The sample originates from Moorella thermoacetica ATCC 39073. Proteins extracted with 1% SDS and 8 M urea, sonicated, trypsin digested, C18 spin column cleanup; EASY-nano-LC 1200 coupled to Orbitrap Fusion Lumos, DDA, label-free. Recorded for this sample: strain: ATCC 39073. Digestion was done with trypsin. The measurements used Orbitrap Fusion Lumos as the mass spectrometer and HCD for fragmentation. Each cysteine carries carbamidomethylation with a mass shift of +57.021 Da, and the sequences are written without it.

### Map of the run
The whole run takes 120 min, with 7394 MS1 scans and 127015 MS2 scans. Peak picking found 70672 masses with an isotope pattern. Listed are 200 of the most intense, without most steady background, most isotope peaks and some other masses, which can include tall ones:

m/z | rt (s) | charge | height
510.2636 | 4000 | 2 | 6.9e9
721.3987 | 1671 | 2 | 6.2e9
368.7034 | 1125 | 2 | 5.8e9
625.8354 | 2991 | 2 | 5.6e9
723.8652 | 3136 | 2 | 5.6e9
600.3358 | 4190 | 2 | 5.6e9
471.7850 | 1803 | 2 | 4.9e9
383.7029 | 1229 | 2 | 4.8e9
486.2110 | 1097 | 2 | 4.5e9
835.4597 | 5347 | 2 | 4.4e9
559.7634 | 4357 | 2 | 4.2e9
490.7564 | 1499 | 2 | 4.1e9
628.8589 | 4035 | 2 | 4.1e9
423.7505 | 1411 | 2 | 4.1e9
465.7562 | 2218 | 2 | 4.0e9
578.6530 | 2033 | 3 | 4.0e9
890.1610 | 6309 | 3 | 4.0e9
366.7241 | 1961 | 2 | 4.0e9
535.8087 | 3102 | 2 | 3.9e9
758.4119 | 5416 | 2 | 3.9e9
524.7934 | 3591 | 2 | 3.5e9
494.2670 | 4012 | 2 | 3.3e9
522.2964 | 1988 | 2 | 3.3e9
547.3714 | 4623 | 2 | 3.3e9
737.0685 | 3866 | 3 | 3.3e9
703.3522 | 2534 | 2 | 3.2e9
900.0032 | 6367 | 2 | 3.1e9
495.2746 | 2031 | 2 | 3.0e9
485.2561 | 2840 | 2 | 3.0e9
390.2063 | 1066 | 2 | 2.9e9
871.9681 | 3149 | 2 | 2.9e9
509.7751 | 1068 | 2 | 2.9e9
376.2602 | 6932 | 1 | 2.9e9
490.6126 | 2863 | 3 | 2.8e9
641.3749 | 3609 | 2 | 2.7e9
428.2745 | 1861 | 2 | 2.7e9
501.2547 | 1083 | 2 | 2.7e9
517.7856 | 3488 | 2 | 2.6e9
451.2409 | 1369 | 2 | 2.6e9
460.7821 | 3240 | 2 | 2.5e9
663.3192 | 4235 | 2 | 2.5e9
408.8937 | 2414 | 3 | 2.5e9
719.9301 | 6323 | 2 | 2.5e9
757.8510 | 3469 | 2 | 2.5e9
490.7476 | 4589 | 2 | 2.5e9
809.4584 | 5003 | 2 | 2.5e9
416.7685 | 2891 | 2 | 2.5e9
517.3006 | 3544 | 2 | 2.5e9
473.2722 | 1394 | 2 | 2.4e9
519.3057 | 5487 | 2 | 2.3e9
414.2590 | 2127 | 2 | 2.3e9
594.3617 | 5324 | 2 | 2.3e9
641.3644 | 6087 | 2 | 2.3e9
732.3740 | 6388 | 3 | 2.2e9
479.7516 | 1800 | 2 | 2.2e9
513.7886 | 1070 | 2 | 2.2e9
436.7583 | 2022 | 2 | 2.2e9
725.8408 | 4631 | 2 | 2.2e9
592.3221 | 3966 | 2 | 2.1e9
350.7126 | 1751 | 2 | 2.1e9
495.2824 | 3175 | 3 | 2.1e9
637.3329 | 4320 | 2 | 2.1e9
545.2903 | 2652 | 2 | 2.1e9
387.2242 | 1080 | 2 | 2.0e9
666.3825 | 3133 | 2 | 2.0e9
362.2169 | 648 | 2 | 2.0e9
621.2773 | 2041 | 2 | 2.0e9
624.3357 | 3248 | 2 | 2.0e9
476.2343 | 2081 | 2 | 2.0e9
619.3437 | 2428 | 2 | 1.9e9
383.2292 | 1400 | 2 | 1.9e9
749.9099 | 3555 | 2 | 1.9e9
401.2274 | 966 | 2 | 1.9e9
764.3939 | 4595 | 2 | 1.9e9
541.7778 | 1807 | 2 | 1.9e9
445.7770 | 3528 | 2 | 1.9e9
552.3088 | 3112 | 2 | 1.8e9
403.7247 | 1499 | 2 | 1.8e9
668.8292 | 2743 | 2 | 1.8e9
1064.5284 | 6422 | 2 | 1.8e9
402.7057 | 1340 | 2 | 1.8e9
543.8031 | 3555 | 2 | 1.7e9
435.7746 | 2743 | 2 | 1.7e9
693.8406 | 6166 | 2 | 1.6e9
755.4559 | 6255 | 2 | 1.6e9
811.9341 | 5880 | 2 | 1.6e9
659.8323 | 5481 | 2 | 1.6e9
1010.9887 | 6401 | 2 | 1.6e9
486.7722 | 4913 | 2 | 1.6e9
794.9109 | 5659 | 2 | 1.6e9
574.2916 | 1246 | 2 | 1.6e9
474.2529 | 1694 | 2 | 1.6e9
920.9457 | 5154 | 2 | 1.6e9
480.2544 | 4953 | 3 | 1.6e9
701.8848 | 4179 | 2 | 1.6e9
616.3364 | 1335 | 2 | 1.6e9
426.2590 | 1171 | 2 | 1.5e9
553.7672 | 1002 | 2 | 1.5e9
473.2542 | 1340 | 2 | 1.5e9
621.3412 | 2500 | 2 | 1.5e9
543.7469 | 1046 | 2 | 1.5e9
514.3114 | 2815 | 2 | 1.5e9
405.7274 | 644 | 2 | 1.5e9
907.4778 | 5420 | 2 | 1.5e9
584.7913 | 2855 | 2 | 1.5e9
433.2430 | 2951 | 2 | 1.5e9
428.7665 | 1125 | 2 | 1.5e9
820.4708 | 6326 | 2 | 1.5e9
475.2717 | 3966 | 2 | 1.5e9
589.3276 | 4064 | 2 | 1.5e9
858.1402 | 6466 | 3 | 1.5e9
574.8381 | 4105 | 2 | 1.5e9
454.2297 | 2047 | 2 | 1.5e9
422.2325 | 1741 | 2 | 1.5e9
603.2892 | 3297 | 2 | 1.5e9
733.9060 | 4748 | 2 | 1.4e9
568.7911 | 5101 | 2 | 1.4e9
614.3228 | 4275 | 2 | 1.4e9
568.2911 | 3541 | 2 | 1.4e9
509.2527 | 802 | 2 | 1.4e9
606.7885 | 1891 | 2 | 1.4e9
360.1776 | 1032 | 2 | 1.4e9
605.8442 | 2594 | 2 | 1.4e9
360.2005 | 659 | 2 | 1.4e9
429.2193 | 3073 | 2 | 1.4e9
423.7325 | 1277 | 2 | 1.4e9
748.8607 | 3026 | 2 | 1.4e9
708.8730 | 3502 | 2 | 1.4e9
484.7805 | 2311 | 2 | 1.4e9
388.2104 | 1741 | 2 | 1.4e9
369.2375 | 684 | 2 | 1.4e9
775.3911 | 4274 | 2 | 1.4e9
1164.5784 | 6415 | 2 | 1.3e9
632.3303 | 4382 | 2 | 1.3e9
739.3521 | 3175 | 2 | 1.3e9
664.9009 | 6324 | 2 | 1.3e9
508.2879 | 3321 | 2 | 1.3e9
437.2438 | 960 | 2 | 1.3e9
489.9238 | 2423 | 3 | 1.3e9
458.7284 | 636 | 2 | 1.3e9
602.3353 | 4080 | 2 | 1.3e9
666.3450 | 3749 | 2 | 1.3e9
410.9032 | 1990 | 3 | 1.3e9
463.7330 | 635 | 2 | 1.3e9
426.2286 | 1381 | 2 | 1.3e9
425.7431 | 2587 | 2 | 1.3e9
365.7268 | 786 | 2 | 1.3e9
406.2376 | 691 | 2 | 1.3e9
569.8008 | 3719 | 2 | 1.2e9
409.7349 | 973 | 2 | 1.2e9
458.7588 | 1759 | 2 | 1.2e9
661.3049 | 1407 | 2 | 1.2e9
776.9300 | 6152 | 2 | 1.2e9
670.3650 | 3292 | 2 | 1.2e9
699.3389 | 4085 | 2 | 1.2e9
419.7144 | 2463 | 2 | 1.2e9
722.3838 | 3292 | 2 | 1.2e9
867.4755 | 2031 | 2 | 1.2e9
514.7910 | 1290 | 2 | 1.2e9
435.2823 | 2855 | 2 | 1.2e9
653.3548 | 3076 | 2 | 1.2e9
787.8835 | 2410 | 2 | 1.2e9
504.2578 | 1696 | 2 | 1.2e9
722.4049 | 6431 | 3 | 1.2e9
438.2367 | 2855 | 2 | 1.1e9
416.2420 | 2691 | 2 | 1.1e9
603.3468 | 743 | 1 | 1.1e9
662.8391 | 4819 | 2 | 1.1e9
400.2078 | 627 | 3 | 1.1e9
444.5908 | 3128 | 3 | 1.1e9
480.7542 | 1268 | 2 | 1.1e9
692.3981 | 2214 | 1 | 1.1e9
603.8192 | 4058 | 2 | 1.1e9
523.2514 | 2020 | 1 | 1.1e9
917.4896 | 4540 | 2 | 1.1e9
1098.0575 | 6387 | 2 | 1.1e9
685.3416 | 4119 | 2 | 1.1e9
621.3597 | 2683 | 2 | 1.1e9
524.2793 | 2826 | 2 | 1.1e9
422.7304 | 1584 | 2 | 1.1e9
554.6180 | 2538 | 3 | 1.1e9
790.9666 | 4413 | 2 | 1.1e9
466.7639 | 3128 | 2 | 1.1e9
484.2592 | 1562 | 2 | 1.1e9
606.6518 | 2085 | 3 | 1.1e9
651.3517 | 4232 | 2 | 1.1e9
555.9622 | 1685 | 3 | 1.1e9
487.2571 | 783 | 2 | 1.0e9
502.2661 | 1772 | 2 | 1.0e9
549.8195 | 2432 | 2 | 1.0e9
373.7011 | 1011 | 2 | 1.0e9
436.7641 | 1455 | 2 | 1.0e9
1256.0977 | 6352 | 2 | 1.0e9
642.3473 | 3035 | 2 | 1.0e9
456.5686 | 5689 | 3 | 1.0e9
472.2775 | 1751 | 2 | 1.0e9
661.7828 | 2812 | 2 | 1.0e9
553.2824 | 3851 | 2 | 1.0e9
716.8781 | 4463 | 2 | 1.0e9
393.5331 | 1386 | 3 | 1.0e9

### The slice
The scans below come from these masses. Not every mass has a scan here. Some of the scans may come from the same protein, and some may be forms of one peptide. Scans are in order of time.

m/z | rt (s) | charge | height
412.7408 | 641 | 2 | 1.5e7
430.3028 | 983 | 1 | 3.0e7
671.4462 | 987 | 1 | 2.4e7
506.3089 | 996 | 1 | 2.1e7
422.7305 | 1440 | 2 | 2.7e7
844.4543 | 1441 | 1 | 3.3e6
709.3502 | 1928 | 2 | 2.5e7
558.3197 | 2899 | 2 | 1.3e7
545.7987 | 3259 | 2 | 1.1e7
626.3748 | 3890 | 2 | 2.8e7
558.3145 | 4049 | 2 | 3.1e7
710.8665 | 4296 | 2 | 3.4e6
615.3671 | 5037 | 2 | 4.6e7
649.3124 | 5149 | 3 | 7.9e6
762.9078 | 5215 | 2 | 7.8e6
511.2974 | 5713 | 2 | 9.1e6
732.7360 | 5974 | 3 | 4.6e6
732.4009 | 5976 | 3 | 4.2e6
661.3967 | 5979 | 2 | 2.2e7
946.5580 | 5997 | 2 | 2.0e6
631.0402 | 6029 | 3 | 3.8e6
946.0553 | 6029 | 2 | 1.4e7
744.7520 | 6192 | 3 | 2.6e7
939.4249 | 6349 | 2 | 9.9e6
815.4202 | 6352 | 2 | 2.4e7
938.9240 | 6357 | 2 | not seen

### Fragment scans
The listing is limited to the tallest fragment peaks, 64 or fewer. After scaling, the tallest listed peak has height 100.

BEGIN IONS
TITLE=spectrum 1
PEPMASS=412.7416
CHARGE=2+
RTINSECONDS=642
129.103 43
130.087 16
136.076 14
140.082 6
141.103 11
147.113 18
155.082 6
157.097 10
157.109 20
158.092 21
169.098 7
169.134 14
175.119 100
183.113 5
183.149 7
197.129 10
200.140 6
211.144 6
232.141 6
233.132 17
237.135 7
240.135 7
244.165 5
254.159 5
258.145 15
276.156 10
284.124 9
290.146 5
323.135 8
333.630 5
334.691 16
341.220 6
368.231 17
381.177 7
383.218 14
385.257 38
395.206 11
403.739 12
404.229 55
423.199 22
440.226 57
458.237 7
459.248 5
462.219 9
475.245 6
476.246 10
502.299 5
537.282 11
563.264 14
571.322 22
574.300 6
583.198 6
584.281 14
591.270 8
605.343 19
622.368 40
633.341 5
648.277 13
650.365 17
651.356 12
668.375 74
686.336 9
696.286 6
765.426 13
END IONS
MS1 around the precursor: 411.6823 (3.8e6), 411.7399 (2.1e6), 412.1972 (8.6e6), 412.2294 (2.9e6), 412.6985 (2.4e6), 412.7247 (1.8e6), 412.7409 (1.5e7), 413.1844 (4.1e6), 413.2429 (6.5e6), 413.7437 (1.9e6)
What each peak is: 175.12 [y1], 385.26 [y3], 571.32 [y5], 668.38 [y6], 334.69 [y6++], 254.16 [b2], 440.23 [b4], 537.28 [b5], 650.37 [b6], 157.11 [y1-H2O], 158.09 [y1-NH3], 368.23 [y3-NH3], 237.14 [b2-NH3], 423.20 [b4-NH3], 633.34 [b6-NH3], 622.37 [a6], 403.74 [parent-H2O++], 404.23 [parent-NH3++], 155.08 [internal-PG], 183.15 [internal-PL-CO], 211.14 [internal-PL], 284.12 [internal-PGE], 381.18 [internal-PGEP]
Best candidate: RPGEPLR [99%]
Source protein: Phenylalanine--tRNA ligase beta subunit (pheT, Q2RHN8)

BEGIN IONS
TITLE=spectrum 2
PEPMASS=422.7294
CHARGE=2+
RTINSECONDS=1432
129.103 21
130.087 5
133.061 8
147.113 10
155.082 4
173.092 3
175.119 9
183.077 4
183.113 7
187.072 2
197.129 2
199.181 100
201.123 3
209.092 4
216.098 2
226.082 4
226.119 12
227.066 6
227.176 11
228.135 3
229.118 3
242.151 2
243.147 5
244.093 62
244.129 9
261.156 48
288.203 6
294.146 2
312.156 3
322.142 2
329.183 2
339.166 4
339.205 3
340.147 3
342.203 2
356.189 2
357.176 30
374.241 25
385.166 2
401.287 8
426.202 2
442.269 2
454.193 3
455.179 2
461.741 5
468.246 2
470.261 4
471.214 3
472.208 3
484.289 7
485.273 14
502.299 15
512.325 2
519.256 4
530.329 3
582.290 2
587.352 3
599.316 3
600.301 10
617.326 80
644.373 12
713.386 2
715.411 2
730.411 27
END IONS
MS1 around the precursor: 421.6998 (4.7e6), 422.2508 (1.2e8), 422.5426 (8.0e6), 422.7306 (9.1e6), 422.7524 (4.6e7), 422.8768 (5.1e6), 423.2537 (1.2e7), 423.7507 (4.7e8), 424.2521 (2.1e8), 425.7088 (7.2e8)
What each peak is: 175.12 [y1], 288.20 [y2], 401.29 [y3], 530.33 [y4], 587.35 [y5], 644.37 [y6], 715.41 [y7], 512.33 [y4-H2O], 183.08 [b2-H2O], 173.09 [a2]
Best candidate: EAGGELLR [90%]
Source protein: Phenylalanine--tRNA ligase beta subunit (pheT, Q2RHN8)
Likely also present: LIDQLNK, 2+, precursor 422.25. Ions: 147.11 [y1], 227.18 [b2], 261.16 [y2], 342.20 [b3], 374.24 [y3], 470.26 [b4], 502.30 [y4], 617.33 [y5], 730.41 [y6]

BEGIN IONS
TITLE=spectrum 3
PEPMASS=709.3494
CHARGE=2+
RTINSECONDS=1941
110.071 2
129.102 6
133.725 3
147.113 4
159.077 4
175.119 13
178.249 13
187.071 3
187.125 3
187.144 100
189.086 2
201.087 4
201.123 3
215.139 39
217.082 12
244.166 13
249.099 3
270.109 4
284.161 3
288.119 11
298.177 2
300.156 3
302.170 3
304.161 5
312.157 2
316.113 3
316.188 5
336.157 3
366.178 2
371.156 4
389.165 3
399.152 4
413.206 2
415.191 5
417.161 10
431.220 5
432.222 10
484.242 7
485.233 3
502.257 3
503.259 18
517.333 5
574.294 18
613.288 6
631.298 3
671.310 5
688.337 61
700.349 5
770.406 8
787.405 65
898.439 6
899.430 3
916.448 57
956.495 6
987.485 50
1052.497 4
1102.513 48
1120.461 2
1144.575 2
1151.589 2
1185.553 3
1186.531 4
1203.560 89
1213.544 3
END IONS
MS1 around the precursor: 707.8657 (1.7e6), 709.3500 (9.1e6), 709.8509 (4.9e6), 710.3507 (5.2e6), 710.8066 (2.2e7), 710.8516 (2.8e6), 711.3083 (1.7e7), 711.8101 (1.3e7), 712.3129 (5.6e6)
What each peak is: 175.12 [y1], 304.16 [y2], 432.22 [y3], 503.26 [y4], 574.29 [y5], 688.34 [y6], 787.41 [y7], 916.45 [y8], 987.49 [y9], 1102.51 [y10], 1203.56 [y11], 215.14 [b2], 316.19 [b3], 631.30 [b6], 415.19 [y3-NH3], 671.31 [y6-NH3], 336.16 [y6-NH3++], 898.44 [y8-H2O], 899.43 [y8-NH3], 1185.55 [y11-H2O], 1186.53 [y11-NH3], 298.18 [b3-H2O], 413.21 [b4-H2O], 484.24 [b5-H2O], 613.29 [b6-H2O], 187.14 [a2], 700.35 [parent-H2O++], 159.08 [internal-DA-CO], 187.07 [internal-DA], 189.09 [internal-TD-CO], 201.09 [internal-AE], 217.08 [internal-TD], 270.11 [internal-TDA-H2O], 288.12 [internal-TDA], 300.16 [internal-AEV], 316.11 [internal-DAE], 417.16 [internal-TDAE]
Best candidate: TLTDAEVNAAQER [99%]
Source protein: Phenylalanine--tRNA ligase beta subunit (pheT, Q2RHN8)

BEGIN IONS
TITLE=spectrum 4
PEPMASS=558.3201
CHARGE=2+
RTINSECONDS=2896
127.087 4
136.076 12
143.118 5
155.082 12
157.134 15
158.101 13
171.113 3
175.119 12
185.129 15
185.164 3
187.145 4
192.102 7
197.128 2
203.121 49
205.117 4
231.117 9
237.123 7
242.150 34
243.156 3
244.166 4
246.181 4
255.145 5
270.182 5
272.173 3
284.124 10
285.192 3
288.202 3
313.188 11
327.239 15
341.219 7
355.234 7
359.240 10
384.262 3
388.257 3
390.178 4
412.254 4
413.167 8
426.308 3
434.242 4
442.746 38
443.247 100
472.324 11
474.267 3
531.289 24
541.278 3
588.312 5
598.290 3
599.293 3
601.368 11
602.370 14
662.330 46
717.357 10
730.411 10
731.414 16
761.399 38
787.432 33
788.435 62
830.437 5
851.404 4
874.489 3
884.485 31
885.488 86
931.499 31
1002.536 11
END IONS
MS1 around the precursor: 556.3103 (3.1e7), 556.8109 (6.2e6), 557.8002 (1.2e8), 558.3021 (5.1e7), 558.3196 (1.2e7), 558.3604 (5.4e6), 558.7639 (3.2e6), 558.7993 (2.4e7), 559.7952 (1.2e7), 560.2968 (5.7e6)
What each peak is: 175.12 [y1], 272.17 [y2], 474.27 [y4], 531.29 [y5], 662.33 [y6], 761.40 [y7], 874.49 [y8], 931.50 [y9], 1002.54 [y10], 185.13 [b2], 242.15 [b3], 355.23 [b4], 255.15 [y2-NH3], 157.13 [a2], 327.24 [a4], 270.18 [internal-GLV], 341.22 [internal-AGLV]
Best candidate: LAGLVMGTTPR [90%]
Source protein: Phenylalanine--tRNA ligase beta subunit (pheT, Q2RHN8)
Likely also present: MVPGEEIAIR, 2+, precursor 557.80. Ions: 231.12 [b2], 288.20 [y2], 359.24 [y3], 472.32 [y4], 601.37 [y5], 730.41 [y6], 787.43 [y7], 884.49 [y8]

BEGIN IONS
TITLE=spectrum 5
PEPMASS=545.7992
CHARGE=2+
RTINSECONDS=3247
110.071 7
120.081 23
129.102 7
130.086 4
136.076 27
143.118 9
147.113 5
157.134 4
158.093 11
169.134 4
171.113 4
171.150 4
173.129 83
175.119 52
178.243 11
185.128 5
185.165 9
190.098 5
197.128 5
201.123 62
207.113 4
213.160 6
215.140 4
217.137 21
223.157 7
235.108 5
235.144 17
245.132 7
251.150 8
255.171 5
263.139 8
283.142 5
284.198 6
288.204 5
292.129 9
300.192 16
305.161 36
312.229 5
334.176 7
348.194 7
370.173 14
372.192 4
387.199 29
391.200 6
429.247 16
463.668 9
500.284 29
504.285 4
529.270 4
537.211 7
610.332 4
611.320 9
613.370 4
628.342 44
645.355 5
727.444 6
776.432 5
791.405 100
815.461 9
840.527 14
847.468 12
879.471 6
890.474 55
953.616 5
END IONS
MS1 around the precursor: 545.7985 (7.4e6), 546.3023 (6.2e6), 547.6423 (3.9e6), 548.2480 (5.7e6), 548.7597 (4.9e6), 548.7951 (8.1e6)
What each peak is: 175.12 [y1], 387.20 [y3], 500.28 [y4], 628.34 [y5], 791.41 [y6], 890.47 [y7], 201.12 [b2], 300.19 [b3], 158.09 [y1-NH3], 370.17 [y3-NH3], 610.33 [y5-H2O], 611.32 [y5-NH3], 173.13 [a2], 185.17 [internal-LV-CO], 213.16 [internal-LV], 235.14 [internal-VY-CO], 263.14 [internal-VY], 292.13 [internal-YQ], 391.20 [internal-VYQ], 504.29 [internal-LVYQ], 136.08 [imm(Y)]
Best candidate: SLVYQLPDR [99%]
Source protein: Phenylalanine--tRNA ligase beta subunit (pheT, Q2RHN8)

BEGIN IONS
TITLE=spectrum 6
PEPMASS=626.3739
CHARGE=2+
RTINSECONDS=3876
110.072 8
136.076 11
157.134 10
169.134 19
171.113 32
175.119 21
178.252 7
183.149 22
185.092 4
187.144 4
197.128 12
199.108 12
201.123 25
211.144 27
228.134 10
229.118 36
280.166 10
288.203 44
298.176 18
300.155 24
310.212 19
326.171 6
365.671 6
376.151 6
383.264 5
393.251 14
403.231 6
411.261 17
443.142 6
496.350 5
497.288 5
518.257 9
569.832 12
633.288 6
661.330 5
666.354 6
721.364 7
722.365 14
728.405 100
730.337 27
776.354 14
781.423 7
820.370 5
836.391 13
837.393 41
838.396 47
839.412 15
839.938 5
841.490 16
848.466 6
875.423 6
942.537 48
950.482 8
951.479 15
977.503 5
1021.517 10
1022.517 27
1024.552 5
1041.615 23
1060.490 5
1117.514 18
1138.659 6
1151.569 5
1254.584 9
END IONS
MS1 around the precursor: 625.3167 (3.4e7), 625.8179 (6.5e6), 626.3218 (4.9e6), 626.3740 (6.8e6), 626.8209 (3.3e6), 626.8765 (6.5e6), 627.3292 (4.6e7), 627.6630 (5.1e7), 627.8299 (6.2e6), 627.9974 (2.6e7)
What each peak is: 175.12 [y1], 728.41 [y7], 841.49 [y8], 942.54 [y9], 1041.62 [y10], 1138.66 [y11], 569.83 [y11++], 211.14 [b2], 310.21 [b3], 411.26 [b4], 393.25 [b4-H2O], 183.15 [a2], 383.26 [a4], 280.17 [internal-PVT-H2O], 298.18 [internal-PVT]
Best candidate: IPVTLPGNLTAR [99%]
Source protein: Phenylalanine--tRNA ligase beta subunit (pheT, Q2RHN8)

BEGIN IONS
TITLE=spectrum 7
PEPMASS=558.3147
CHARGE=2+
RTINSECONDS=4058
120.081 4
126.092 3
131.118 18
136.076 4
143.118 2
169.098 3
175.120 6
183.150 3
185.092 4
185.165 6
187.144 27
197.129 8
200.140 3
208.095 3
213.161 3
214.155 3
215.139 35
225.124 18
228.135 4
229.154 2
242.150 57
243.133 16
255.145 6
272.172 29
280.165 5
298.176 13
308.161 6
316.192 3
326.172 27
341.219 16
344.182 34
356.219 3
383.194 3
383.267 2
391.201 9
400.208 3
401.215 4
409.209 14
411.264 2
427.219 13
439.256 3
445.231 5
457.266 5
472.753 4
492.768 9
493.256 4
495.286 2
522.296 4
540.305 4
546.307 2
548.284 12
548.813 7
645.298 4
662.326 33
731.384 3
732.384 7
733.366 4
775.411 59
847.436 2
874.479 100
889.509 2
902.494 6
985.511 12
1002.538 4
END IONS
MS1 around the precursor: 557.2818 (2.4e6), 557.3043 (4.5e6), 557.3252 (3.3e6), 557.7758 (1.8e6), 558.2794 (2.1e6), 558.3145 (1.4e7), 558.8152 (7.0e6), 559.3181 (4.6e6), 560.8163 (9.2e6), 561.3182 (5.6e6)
What each peak is: 175.12 [y1], 272.17 [y2], 401.22 [y3], 548.28 [y4], 662.33 [y5], 775.41 [y6], 874.48 [y7], 1002.54 [y8], 242.15 [b2], 341.22 [b3], 255.15 [y2-NH3], 645.30 [y5-NH3], 985.51 [y8-NH3], 492.77 [y8-H2O++], 493.26 [y8-NH3++], 225.12 [b2-NH3], 214.16 [a2], 185.17 [internal-VL-CO], 200.14 [internal-QV-CO], 213.16 [internal-VL], 228.14 [internal-QV], 120.08 [imm(F)]
Best candidate: LQVLNFEPR [90%]
Source protein: Stage 0 sporulation protein A homolog (spo0A, P52941)

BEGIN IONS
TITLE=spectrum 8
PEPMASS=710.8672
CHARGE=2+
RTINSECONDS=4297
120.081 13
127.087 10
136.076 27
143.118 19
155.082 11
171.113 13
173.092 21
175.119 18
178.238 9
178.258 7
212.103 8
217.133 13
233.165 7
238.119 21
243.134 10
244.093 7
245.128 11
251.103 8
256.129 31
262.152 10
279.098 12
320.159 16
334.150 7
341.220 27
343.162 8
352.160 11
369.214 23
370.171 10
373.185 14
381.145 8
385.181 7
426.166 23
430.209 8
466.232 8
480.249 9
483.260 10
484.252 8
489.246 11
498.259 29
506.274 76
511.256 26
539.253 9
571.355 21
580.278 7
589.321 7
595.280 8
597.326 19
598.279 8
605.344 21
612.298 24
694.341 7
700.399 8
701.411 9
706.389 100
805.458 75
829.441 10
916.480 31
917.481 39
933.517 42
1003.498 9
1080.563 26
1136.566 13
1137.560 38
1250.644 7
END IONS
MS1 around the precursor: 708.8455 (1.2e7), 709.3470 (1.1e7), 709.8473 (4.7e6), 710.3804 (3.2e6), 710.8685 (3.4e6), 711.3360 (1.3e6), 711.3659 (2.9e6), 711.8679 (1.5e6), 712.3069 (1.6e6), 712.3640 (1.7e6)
What each peak is: 175.12 [y1], 506.27 [y4], 605.34 [y5], 706.39 [y6], 805.46 [y7], 933.52 [y8], 589.32 [y10++], 244.09 [b3], 489.25 [y4-NH3], 369.21 [internal-TVPA], 373.19 [internal-PFQ], 430.21 [internal-GPFQ], 120.08 [imm(F)], 136.08 [imm(Y)]
Best candidate: GEGPFQVTVPAYR [99%]
Source protein: Phenylalanine--tRNA ligase beta subunit (pheT, Q2RHN8)

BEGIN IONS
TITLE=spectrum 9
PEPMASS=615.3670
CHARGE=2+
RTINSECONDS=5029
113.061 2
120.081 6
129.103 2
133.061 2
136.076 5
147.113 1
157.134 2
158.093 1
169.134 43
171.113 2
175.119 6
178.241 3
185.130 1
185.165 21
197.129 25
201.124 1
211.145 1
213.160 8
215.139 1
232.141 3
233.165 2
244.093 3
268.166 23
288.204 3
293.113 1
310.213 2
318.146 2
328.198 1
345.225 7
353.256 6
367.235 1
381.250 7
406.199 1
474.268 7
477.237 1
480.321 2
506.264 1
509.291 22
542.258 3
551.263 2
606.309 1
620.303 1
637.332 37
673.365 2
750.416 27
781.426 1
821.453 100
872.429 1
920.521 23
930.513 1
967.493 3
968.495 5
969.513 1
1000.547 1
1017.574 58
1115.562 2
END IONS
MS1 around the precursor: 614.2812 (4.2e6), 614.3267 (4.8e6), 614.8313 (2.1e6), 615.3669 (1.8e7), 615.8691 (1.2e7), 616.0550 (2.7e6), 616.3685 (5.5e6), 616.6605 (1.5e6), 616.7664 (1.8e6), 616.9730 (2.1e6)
What each peak is: 175.12 [y1], 232.14 [y2], 345.23 [y3], 474.27 [y4], 637.33 [y5], 750.42 [y6], 821.45 [y7], 920.52 [y8], 1017.57 [y9], 509.29 [y9++], 213.16 [b2], 310.21 [b3], 480.32 [b5], 158.09 [y1-NH3], 328.20 [y3-NH3], 620.30 [y5-NH3], 1000.55 [y9-NH3], 185.17 [a2], 157.13 [internal-AI-CO], 169.13 [internal-PV-CO], 171.11 [internal-VA], 185.13 [internal-AI], 197.13 [internal-PV], 211.15 [internal-LP], 268.17 [internal-PVA], 293.11 [internal-YE], 381.25 [internal-LPVA], 406.20 [internal-IYE], 477.24 [internal-AIYE], 136.08 [imm(Y)]
Best candidate: VLPVAIYELGR [99%]
Source protein: Phenylalanine--tRNA ligase beta subunit (pheT, Q2RHN8)

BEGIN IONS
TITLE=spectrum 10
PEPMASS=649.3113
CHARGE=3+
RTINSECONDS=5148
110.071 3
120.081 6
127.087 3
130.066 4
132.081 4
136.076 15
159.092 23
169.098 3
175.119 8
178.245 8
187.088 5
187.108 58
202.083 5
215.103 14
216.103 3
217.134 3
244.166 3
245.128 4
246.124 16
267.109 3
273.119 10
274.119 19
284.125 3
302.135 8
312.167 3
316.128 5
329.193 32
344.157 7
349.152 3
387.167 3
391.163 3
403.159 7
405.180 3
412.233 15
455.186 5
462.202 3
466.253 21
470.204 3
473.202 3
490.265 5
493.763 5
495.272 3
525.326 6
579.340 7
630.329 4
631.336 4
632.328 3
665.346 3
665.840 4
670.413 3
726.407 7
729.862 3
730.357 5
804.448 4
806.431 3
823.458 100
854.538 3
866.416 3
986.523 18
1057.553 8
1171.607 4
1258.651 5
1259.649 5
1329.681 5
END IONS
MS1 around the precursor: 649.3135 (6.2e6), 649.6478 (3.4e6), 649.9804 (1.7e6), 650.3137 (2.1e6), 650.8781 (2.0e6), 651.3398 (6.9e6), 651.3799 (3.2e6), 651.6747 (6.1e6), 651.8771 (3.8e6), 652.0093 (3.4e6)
What each peak is: 175.12 [y1], 329.19 [y3], 466.25 [y4], 579.34 [y5], 726.41 [y6], 823.46 [y7], 412.23 [y7++], 986.52 [y8], 493.76 [y8++], 1057.55 [y9], 1171.61 [y10], 1329.68 [y12], 665.35 [y12++], 729.86 [y13++], 866.42 [y15++], 215.10 [b2], 302.14 [b3], 312.17 [y3-NH3], 806.43 [y7-NH3], 284.13 [b3-H2O], 470.20 [b4-H2O], 187.11 [a2], 202.08 [internal-SN], 217.13 [internal-PF-CO], 245.13 [internal-PF], 246.12 [internal-SW-CO], 273.12 [internal-ASN], 274.12 [internal-SW], 316.13 [internal-WE], 344.16 [internal-ASNA], 349.15 [internal-NAY], 387.17 [internal-WEA], 403.16 [internal-SWE], 495.27 [internal-PFLH], 110.07 [imm(H)], 120.08 [imm(F)], 136.08 [imm(Y)], 159.09 [imm(W)], 730.36 [y13++ isotope]
Best candidate: DVSWEASNAYPFLHPGR [99%]
Source protein: Phenylalanine--tRNA ligase beta subunit (pheT, Q2RHN8)

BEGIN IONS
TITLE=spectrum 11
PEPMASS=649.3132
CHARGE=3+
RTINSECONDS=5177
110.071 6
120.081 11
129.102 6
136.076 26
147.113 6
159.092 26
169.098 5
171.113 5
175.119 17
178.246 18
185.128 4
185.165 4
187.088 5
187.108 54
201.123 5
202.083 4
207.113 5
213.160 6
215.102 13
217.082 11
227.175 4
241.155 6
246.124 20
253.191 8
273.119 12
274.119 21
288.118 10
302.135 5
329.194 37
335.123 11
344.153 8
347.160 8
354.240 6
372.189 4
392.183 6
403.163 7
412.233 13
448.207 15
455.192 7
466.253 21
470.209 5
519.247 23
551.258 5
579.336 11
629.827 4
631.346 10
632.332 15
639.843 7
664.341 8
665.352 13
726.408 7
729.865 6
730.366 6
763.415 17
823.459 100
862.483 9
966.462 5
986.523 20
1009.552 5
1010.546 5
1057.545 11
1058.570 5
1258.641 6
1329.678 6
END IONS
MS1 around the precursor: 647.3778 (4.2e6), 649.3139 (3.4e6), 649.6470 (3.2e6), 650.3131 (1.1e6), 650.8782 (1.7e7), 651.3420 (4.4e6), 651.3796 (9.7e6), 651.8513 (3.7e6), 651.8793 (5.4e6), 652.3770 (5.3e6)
Same precursor as scan 10 and at about the same time. Recurring here: that scan's y5, y6, y7, y7++, y8, y9, y12 and y13++.
What each peak is: 175.12 [y1], 329.19 [y3], 466.25 [y4], 579.34 [y5], 726.41 [y6], 823.46 [y7], 412.23 [y7++], 986.52 [y8], 1057.55 [y9], 1258.64 [y11], 629.83 [y11++], 1329.68 [y12], 729.87 [y13++], 215.10 [b2], 302.14 [b3], 470.21 [b4-H2O], 187.11 [a2], 202.08 [internal-SN], 246.12 [internal-SW-CO], 273.12 [internal-ASN], 274.12 [internal-SW], 403.16 [internal-SWE], 110.07 [imm(H)], 120.08 [imm(F)], 136.08 [imm(Y)], 159.09 [imm(W)], 730.37 [y13++ isotope]
Best candidate: DVSWEASNAYPFLHPGR [99%]
Source protein: Phenylalanine--tRNA ligase beta subunit (pheT, Q2RHN8)
Likely also present: SEAFVVLNFDR, 2+, precursor 648.83. Ions: 217.08 [b2], 288.12 [b3], 551.26 [y4], 664.34 [y5], 763.42 [y6], 862.48 [y7], 1009.55 [y8]

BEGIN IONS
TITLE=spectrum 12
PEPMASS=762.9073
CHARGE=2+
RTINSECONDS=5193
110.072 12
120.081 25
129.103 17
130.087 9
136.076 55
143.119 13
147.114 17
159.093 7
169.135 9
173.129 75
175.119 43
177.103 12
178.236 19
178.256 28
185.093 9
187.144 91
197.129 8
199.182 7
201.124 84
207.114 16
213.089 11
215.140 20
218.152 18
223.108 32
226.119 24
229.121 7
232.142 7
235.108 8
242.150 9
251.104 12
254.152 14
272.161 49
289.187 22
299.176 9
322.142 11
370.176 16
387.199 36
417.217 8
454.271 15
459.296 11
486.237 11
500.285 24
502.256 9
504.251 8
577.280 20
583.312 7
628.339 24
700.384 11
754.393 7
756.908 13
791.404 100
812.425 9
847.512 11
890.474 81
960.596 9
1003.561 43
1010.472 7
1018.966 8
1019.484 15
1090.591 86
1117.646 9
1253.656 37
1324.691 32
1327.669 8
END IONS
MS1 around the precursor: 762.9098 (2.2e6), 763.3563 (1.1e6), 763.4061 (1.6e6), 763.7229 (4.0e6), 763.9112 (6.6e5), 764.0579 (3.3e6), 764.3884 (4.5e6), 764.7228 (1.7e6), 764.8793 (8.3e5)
Against scan 5, this peptide measures about 434.22 Da heavier. Shared peaks include scan 5's b2, y1, y3, y4, y5, y6 and y7.
What each peak is: 175.12 [y1], 387.20 [y3], 500.29 [y4], 628.34 [y5], 791.40 [y6], 890.47 [y7], 1003.56 [y8], 1090.59 [y9], 1253.66 [y10], 1324.69 [y11], 201.12 [b2], 272.16 [b3], 370.18 [y3-NH3], 254.15 [b3-H2O], 417.22 [b4-H2O], 504.25 [b5-H2O], 173.13 [a2], 754.39 [parent-NH3++], 185.09 [internal-PD-CO], 207.11 [internal-AY-CO], 213.09 [internal-PD], 223.11 [internal-YS-CO], 235.11 [internal-AY], 242.15 [internal-QL], 251.10 [internal-YS], 322.14 [internal-AYS], 136.08 [imm(Y)]
Best candidate: SLAYSLVYQLPDR [99%]
Source protein: Phenylalanine--tRNA ligase beta subunit (pheT, Q2RHN8)

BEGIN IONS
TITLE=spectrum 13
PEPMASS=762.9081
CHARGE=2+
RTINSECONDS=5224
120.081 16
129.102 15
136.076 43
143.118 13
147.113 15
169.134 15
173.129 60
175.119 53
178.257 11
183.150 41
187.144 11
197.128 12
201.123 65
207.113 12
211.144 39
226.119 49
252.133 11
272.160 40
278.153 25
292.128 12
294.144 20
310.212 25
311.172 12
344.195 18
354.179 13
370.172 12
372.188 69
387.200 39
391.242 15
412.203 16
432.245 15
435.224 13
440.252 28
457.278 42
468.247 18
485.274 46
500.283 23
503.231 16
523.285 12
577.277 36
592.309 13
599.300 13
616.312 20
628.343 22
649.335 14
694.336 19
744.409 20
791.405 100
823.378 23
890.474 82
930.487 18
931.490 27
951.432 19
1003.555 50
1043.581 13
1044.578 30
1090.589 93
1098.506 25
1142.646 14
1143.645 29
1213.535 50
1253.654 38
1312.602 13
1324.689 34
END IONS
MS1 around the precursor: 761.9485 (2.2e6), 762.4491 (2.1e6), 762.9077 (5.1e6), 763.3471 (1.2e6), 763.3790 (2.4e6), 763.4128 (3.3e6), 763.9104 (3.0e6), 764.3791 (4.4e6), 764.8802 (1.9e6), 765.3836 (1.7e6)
The same precursor as scan 12. Shared peaks include scan 12's y4, y5, y6, y7, y8, y9, y10 and y11.
What each peak is: 175.12 [y1], 387.20 [y3], 500.28 [y4], 628.34 [y5], 791.41 [y6], 890.47 [y7], 1003.56 [y8], 1090.59 [y9], 1253.65 [y10], 1324.69 [y11], 201.12 [b2], 272.16 [b3], 435.22 [b4], 370.17 [y3-NH3], 173.13 [a2], 183.15 [internal-LP-CO], 211.14 [internal-LP], 292.13 [internal-YQ], 136.08 [imm(Y)]
Best candidate: SLAYSLVYQLPDR [99%]
Source protein: Phenylalanine--tRNA ligase beta subunit (pheT, Q2RHN8)

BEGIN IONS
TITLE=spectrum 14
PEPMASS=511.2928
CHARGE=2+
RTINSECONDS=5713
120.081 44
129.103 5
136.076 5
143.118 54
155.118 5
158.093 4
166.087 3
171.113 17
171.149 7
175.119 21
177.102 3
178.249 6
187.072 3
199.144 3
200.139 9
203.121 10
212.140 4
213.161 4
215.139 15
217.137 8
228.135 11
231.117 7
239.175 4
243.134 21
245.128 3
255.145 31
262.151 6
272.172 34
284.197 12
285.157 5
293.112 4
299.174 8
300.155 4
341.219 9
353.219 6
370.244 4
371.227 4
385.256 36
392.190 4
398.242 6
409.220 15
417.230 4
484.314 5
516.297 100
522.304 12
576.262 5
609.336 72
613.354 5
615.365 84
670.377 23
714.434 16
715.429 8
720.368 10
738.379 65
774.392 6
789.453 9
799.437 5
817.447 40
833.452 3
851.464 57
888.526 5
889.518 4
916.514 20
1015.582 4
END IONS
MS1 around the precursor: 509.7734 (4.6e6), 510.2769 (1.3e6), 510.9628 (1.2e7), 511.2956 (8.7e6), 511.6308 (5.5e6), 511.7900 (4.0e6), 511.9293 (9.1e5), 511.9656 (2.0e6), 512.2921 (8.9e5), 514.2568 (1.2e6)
What each peak is: 175.12 [y1], 262.15 [y2], 409.22 [y3], 522.30 [y4], 609.34 [y5], 738.38 [y6], 851.46 [y7], 171.11 [b2], 284.20 [b3], 613.35 [b6], 158.09 [y1-NH3], 245.13 [y2-NH3], 392.19 [y3-NH3], 720.37 [y6-H2O], 833.45 [y7-H2O], 417.23 [y7-H2O++], 143.12 [a2], 120.08 [imm(F)]
Best candidate: GILESIFSR [90%]
Source protein: Phenylalanine--tRNA ligase beta subunit (pheT, Q2RHN8)
Likely also present: KLELEGFVVMIPR, 3+, precursor 510.96. Ions: 272.17 [y2], 371.23 [b3], 385.26 [y3], 484.31 [b4], 516.30 [y4], 615.37 [y5], 670.38 [b6], 714.43 [y6], 817.45 [b7], 916.51 [b8], 1015.58 [b9]

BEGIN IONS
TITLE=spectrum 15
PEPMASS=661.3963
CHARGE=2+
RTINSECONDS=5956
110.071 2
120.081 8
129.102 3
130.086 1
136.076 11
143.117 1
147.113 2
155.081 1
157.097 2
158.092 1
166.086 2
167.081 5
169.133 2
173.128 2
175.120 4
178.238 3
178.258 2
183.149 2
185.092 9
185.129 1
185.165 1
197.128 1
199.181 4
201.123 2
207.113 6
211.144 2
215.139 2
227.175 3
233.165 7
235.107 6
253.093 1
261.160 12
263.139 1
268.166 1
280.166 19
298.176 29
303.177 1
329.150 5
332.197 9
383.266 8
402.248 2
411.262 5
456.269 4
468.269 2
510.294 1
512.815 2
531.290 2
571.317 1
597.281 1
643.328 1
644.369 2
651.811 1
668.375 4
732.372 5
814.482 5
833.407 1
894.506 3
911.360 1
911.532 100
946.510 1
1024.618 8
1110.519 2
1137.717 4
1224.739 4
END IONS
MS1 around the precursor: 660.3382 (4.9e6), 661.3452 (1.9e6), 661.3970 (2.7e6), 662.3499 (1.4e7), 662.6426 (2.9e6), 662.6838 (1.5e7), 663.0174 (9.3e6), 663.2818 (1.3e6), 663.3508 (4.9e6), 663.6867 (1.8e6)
What each peak is: 175.12 [y1], 303.18 [y3], 402.25 [y4], 531.29 [y5], 644.37 [y6], 814.48 [y8], 911.53 [y9], 456.27 [y9++], 1024.62 [y10], 512.82 [y10++], 1137.72 [y11], 1224.74 [y12], 185.09 [b2], 298.18 [b3], 411.26 [b4], 158.09 [y1-NH3], 894.51 [y9-NH3], 167.08 [b2-H2O], 280.17 [b3-H2O], 157.10 [a2], 383.27 [a4], 155.08 [internal-PG], 173.13 [internal-SL-CO], 183.15 [internal-LP-CO], 199.18 [internal-LL-CO], 201.12 [internal-SL], 211.14 [internal-LP], 227.18 [internal-LL], 268.17 [internal-LPG], 510.29 [internal-PGLLE]
Best candidate: PSLLPGLLEVAGR [99%]
Source protein: Phenylalanine--tRNA ligase beta subunit (pheT, Q2RHN8)

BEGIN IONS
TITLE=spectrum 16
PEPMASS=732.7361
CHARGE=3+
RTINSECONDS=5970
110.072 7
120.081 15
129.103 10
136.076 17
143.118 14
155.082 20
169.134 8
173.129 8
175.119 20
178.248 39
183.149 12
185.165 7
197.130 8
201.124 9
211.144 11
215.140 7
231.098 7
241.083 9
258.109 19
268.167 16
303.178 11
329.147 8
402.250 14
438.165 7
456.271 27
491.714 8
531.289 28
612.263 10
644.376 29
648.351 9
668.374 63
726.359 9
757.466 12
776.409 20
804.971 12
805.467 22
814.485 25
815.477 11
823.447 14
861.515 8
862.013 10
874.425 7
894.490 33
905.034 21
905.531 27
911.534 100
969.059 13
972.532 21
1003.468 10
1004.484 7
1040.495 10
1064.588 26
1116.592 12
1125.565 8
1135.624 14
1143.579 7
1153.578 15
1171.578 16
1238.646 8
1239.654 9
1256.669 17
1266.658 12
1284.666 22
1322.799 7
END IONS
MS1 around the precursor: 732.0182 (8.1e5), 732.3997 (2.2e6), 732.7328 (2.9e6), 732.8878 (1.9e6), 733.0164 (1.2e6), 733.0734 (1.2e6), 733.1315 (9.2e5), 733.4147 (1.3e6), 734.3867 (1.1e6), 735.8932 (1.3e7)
What each peak is: 175.12 [y1], 303.18 [y3], 402.25 [y4], 531.29 [y5], 644.38 [y6], 757.47 [y7], 814.49 [y8], 911.53 [y9], 456.27 [y9++], 804.97 [y15++], 861.52 [y16++], 905.03 [y17++], 969.06 [y18++], 874.43 [b7], 1171.58 [b10], 1284.67 [b11], 776.41 [b14++], 894.49 [y9-NH3], 241.08 [b2-H2O], 1040.50 [b9-H2O], 1153.58 [b10-H2O], 1266.66 [b11-H2O], 231.10 [a2], 1256.67 [a11], 155.08 [internal-PG], 173.13 [internal-SI-CO], 183.15 [internal-LP-CO], 201.12 [internal-SI], 211.14 [internal-LP], 258.11 [internal-EQ], 268.17 [internal-LPG], 805.47 [y15++ isotope], 862.01 [y16++ isotope], 905.53 [y17++ isotope]
Best candidate: EEQSIMRPSLLPGLLEVAGR selected as M+1 [99%]
Source protein: Phenylalanine--tRNA ligase beta subunit (pheT, Q2RHN8)

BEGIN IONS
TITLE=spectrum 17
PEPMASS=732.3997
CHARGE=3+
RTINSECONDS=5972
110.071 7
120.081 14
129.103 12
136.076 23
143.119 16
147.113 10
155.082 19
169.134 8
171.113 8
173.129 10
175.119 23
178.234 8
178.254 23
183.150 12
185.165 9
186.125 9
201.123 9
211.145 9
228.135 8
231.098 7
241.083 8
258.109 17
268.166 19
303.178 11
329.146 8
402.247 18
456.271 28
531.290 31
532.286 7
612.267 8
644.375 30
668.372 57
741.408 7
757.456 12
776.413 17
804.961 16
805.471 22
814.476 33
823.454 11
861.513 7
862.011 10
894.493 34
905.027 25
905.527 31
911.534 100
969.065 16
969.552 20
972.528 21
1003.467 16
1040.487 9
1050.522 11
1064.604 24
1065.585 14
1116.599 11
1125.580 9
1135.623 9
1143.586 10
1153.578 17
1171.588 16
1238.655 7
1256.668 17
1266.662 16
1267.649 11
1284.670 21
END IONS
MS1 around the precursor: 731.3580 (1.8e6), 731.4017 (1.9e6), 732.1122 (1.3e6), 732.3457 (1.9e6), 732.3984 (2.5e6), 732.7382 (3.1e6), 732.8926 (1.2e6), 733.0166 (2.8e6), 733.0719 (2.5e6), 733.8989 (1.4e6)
Relative to scan 15, this peptide measures about 873.40 Da heavier. Shared peaks include that scan's y1, y3, y4, y5, y6, y8, y9 and y9++. Shifted by that mass: scan 15's b3 to 1171.59 (b10 here), b4 to 1284.67 (b11 here).
What each peak is: 175.12 [y1], 303.18 [y3], 402.25 [y4], 531.29 [y5], 644.38 [y6], 757.46 [y7], 814.48 [y8], 911.53 [y9], 456.27 [y9++], 804.96 [y15++], 861.51 [y16++], 905.03 [y17++], 969.07 [y18++], 1171.59 [b10], 1284.67 [b11], 776.41 [b14++], 241.08 [b2-H2O], 1040.49 [b9-H2O], 1153.58 [b10-H2O], 1266.66 [b11-H2O], 1267.65 [b11-NH3], 231.10 [a2], 1143.59 [a10], 1256.67 [a11], 143.12 [internal-GL-CO], 155.08 [internal-PG], 171.11 [internal-GL], 173.13 [internal-SI-CO], 183.15 [internal-LP-CO], 201.12 [internal-SI], 211.15 [internal-LP], 228.14 [internal-VAG], 268.17 [internal-LPG], 862.01 [y16++ isotope], 905.53 [y17++ isotope]
Best candidate: EEQSIMRPSLLPGLLEVAGR [99%]
Source protein: Phenylalanine--tRNA ligase beta subunit (pheT, Q2RHN8)
Likely also present: AADAAGIAMVFTGIR, 2+, precursor 732.39. Ions: 258.11 [b3], 329.15 [b4], 823.45 [y7], 894.49 [y8]

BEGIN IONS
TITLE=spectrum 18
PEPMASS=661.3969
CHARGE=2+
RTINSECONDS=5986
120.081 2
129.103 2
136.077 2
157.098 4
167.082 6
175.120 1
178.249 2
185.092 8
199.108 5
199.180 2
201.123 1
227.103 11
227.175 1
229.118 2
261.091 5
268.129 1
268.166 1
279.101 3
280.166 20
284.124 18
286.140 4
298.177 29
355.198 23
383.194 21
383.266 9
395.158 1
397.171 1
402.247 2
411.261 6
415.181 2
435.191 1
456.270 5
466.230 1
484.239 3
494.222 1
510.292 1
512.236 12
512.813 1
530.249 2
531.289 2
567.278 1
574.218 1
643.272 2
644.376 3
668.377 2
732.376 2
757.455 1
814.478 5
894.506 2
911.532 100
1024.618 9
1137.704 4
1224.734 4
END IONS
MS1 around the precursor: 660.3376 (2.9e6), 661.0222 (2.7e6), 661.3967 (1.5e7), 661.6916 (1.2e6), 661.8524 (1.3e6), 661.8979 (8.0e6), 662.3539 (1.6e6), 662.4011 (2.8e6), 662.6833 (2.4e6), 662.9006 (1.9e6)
Same precursor as scan 15. The peaks in common include scan 15's y6, y8, y9, y9++, y10, y10++, y11 and y12.
What each peak is: 175.12 [y1], 402.25 [y4], 531.29 [y5], 644.38 [y6], 757.46 [y7], 814.48 [y8], 911.53 [y9], 456.27 [y9++], 1024.62 [y10], 512.81 [y10++], 1137.70 [y11], 1224.73 [y12], 185.09 [b2], 298.18 [b3], 411.26 [b4], 894.51 [y9-NH3], 167.08 [b2-H2O], 280.17 [b3-H2O], 157.10 [a2], 383.27 [a4], 199.18 [internal-LL-CO], 201.12 [internal-SL], 227.18 [internal-LL], 229.12 [internal-EV], 268.17 [internal-LPG], 510.29 [internal-PGLLE]
Best candidate: PSLLPGLLEVAGR [99%]
Source protein: Phenylalanine--tRNA ligase beta subunit (pheT, Q2RHN8)

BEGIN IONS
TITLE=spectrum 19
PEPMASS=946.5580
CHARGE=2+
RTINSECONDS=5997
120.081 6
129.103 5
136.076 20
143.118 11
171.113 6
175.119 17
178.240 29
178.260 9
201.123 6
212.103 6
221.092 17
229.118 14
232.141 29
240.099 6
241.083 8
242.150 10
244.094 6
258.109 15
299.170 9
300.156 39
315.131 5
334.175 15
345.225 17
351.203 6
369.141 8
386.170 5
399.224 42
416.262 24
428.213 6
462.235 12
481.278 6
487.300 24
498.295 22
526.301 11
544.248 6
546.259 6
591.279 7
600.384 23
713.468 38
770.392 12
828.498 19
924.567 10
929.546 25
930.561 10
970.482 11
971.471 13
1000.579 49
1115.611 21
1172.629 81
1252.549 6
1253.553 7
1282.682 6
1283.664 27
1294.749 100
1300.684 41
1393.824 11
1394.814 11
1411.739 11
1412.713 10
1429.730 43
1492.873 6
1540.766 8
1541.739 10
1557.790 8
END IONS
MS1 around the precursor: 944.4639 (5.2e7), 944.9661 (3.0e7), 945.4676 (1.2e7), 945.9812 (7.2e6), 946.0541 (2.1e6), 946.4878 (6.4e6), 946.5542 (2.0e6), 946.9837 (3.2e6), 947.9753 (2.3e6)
What each peak is: 175.12 [y1], 924.57 [y10], 1294.75 [y14], 1393.82 [y15], 1492.87 [y16], 229.12 [b2], 300.16 [b3], 399.22 [b4], 498.30 [b5], 201.12 [a2], 242.15 [internal-AAV], 299.17 [internal-AVAG], 481.28 [internal-PAAAVA]
Best candidate: DLAVVVPATTPAAAVAGVIR selected as M+1 [85%]
Source protein: Phenylalanine--tRNA ligase beta subunit (pheT, Q2RHN8)

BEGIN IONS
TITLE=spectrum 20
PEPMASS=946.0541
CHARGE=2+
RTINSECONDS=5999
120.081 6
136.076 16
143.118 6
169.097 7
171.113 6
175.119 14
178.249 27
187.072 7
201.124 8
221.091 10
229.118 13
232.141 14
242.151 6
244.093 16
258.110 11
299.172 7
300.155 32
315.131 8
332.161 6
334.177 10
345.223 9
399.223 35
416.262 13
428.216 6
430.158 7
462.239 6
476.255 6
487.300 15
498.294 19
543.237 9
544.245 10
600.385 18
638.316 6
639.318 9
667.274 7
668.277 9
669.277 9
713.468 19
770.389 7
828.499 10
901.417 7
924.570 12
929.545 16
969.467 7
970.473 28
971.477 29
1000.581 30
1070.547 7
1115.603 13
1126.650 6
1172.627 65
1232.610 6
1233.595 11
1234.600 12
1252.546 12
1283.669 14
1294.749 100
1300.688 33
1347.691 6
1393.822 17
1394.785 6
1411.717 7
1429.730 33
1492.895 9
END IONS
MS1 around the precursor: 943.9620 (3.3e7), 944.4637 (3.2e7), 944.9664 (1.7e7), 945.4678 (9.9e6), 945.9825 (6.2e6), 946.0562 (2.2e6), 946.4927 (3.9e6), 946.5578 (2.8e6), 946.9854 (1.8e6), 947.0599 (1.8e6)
What each peak is: 175.12 [y1], 924.57 [y10], 1126.65 [y12], 1294.75 [y14], 1393.82 [y15], 1492.90 [y16], 229.12 [b2], 300.16 [b3], 399.22 [b4], 498.29 [b5], 201.12 [a2], 242.15 [internal-AAV], 299.17 [internal-AVAG]
Best candidate: DLAVVVPATTPAAAVAGVIR [90%]
Source protein: Phenylalanine--tRNA ligase beta subunit (pheT, Q2RHN8)

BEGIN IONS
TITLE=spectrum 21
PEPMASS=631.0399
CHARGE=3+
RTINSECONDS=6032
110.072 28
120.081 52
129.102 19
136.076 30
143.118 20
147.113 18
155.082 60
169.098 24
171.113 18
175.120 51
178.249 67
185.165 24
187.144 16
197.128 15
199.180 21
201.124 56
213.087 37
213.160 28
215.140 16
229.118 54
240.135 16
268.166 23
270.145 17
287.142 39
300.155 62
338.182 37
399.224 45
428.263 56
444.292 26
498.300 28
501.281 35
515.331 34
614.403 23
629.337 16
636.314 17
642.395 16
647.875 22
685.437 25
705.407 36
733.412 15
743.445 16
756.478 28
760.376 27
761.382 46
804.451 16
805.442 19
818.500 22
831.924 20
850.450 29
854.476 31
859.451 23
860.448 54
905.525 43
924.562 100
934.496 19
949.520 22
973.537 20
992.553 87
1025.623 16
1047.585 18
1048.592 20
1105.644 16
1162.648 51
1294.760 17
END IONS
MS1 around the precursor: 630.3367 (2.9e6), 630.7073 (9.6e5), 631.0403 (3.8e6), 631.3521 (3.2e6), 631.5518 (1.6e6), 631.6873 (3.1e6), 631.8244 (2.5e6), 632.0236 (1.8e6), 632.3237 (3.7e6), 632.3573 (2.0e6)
Same neutral mass as scan 20, at another charge. The peaks in common include that scan's b2, b3, b4, b5, y1, y10 and y14.
What each peak is: 175.12 [y1], 444.29 [y4], 515.33 [y5], 614.40 [y6], 685.44 [y7], 756.48 [y8], 924.56 [y10], 1025.62 [y11], 1294.76 [y14], 647.88 [y14++], 229.12 [b2], 300.16 [b3], 399.22 [b4], 498.30 [b5], 949.52 [b10-H2O], 201.12 [a2], 240.14 [internal-PAA], 268.17 [internal-VPA], 270.15 [internal-PAT]
Best candidate: DLAVVVPATTPAAAVAGVIR [99%]
Source protein: Phenylalanine--tRNA ligase beta subunit (pheT, Q2RHN8)

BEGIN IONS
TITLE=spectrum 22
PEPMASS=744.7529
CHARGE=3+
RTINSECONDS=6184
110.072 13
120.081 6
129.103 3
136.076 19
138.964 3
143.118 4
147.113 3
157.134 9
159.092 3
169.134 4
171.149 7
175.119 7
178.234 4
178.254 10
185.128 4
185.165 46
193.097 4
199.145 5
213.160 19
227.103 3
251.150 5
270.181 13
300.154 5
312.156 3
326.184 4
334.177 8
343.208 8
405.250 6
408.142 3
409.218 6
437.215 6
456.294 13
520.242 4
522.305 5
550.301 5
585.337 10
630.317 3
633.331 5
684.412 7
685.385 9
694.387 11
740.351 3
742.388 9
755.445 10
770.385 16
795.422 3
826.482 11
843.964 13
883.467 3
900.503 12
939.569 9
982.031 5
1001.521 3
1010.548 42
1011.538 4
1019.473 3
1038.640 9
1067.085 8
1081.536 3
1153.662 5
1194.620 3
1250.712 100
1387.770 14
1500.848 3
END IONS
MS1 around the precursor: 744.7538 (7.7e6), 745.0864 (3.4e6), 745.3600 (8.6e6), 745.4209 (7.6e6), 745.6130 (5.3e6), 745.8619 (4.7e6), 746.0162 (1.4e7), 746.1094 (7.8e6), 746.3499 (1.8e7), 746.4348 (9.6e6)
What each peak is: 175.12 [y1], 343.21 [y3], 456.29 [y4], 585.34 [y5], 684.41 [y6], 755.45 [y7], 826.48 [y8], 939.57 [y9], 1038.64 [y10], 1153.66 [y11], 1250.71 [y12], 1387.77 [y13], 694.39 [y13++], 1500.85 [y14], 843.96 [y16++], 900.50 [y17++], 982.03 [y18++], 1010.55 [y19++], 1067.09 [y20++], 213.16 [b2], 270.18 [b3], 1194.62 [b11], 326.18 [y3-NH3], 685.39 [y13-H2O++], 185.17 [a2], 157.13 [internal-LA-CO], 185.13 [internal-LA], 251.15 [internal-LH], 300.15 [internal-LGE], 312.16 [internal-PDV], 334.18 [internal-LGY], 437.22 [internal-GELH], 110.07 [imm(H)], 136.08 [imm(Y)]
Best candidate: VLGYLGELHPDVLAAVELPAR [99%]
Source protein: Phenylalanine--tRNA ligase beta subunit (pheT, Q2RHN8)

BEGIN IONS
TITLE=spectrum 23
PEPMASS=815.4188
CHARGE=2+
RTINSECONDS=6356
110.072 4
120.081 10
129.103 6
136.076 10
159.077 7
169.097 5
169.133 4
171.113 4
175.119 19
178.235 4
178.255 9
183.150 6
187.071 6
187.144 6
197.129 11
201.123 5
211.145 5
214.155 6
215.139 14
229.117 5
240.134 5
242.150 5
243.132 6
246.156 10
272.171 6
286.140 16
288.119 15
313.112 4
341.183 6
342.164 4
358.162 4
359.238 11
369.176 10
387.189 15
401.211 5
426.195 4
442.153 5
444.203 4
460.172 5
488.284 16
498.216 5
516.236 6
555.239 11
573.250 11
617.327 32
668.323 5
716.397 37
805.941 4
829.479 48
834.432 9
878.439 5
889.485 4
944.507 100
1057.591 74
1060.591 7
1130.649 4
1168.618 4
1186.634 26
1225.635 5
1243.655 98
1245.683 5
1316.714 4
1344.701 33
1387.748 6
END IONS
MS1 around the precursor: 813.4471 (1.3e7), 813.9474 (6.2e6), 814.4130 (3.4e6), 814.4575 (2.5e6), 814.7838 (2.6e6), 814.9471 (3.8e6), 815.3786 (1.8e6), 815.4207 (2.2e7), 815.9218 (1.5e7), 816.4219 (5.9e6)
What each peak is: 175.12 [y1], 246.16 [y2], 359.24 [y3], 488.28 [y4], 617.33 [y5], 716.40 [y6], 829.48 [y7], 944.51 [y8], 1057.59 [y9], 1186.63 [y10], 1243.66 [y11], 1344.70 [y12], 286.14 [b3], 387.19 [b4], 573.25 [b6], 1168.62 [y10-H2O], 1225.64 [y11-H2O], 369.18 [b4-H2O], 426.20 [b5-H2O], 555.24 [b6-H2O], 668.32 [b7-H2O], 159.08 [internal-TG], 187.07 [internal-GE], 187.14 [internal-LT-CO], 197.13 [internal-LT-H2O], 201.12 [internal-DL-CO], 215.14 [internal-LT], 229.12 [internal-DL], 288.12 [internal-TGE], 358.16 [internal-EID]
Best candidate: GDLTGEIDLVEEIAR [99%]
Source protein: Phenylalanine--tRNA ligase beta subunit (pheT, Q2RHN8)

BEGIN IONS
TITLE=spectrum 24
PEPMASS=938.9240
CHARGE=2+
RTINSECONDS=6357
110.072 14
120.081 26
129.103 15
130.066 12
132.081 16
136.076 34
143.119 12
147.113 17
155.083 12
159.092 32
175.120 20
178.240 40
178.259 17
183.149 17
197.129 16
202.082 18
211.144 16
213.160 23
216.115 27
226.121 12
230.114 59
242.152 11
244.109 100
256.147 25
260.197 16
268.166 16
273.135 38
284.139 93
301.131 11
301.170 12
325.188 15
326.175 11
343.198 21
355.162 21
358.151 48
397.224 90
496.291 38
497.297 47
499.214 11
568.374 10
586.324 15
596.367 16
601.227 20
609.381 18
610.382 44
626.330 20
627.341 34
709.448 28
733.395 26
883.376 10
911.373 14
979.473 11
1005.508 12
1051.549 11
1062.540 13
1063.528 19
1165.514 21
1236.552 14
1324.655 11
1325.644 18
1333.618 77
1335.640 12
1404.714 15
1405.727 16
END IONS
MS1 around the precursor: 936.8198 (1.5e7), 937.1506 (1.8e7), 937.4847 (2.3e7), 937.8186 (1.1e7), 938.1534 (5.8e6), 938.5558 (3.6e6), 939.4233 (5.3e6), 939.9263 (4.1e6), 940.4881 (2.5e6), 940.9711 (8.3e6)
What each peak is: 147.11 [y1], 260.20 [y2], 586.32 [y4], 733.40 [y5], 1165.51 [y9], 1236.55 [y10], 1333.62 [y11], 244.11 [b2], 358.15 [b3], 129.10 [y1-H2O], 216.12 [a2], 226.12 [internal-PAG], 355.16 [internal-PAGE], 601.23 [internal-PAGEMD], 120.08 [imm(F)], 136.08 [imm(Y)], 159.09 [imm(W)]
Best candidate: GWNWPAGEMDFYYLK [99%]
Source protein: Phenylalanine--tRNA ligase beta subunit (pheT, Q2RHN8)

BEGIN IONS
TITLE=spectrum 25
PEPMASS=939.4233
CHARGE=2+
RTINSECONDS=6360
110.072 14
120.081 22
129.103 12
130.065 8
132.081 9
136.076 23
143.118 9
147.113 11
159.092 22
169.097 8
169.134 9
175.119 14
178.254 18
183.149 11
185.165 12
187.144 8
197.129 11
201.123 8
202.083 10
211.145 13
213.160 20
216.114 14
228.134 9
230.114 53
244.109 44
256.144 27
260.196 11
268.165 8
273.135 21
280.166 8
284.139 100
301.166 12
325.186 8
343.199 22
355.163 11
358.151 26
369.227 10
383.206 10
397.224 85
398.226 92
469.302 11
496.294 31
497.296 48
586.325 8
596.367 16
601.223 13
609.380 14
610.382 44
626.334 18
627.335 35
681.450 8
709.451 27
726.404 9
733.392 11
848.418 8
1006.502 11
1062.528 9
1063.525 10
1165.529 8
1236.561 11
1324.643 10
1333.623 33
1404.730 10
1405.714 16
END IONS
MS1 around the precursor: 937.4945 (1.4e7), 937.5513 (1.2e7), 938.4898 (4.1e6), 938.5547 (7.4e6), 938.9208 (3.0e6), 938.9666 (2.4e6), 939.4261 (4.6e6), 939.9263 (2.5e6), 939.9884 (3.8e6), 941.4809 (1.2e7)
What each peak is: 147.11 [y1], 260.20 [y2], 586.33 [y4], 733.39 [y5], 848.42 [y6], 1165.53 [y9], 1236.56 [y10], 1333.62 [y11], 244.11 [b2], 358.15 [b3], 129.10 [y1-H2O], 216.11 [a2], 120.08 [imm(F)], 136.08 [imm(Y)], 159.09 [imm(W)]
Best candidate: GWNWPAGEMDFYYLK selected as M+1 [99%]
Source protein: Phenylalanine--tRNA ligase beta subunit (pheT, Q2RHN8)

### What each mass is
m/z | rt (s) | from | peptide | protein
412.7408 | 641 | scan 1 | RPGEPLR | pheT
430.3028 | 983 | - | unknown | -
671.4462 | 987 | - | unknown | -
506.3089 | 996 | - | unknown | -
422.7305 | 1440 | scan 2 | EAGGELLR | pheT
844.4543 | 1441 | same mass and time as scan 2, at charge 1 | EAGGELLR | pheT
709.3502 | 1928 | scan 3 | TLTDAEVNAAQER | pheT
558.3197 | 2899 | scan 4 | LAGLVMGTTPR | pheT
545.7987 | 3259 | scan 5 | SLVYQLPDR | pheT
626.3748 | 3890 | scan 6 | IPVTLPGNLTAR | pheT
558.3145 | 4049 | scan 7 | LQVLNFEPR | spo0A
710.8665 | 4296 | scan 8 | GEGPFQVTVPAYR | pheT
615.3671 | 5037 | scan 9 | VLPVAIYELGR | pheT
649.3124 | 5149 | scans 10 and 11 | DVSWEASNAYPFLHPGR | pheT
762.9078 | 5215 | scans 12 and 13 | SLAYSLVYQLPDR | pheT
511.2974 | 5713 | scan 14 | GILESIFSR | pheT
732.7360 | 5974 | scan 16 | EEQSIMRPSLLPGLLEVAGR selected as M+1 | pheT
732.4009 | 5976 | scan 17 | EEQSIMRPSLLPGLLEVAGR | pheT
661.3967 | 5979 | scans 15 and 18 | PSLLPGLLEVAGR | pheT
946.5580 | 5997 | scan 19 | DLAVVVPATTPAAAVAGVIR selected as M+1 | pheT
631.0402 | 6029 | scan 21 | DLAVVVPATTPAAAVAGVIR | pheT
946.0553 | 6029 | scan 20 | DLAVVVPATTPAAAVAGVIR | pheT
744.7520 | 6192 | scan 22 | VLGYLGELHPDVLAAVELPAR | pheT
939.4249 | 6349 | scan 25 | GWNWPAGEMDFYYLK selected as M+1 | pheT
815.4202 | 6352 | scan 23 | GDLTGEIDLVEEIAR | pheT
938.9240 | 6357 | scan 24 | GWNWPAGEMDFYYLK | pheT

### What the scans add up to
- Scans 1, 2, 3, 4, 5, 6, 8, 9, 10, 11, 12, 13, 14, 15, 16, 17, 18, 19, 20, 21, 22, 23, 24 and 25: 17 peptides of Phenylalanine--tRNA ligase beta subunit (pheT, Q2RHN8). These scans cover residues 444-471, 478-489, 548-567, 573-583, 592-633, 638-654, 664-684, 717-744 and 763-788 of its 803 residues.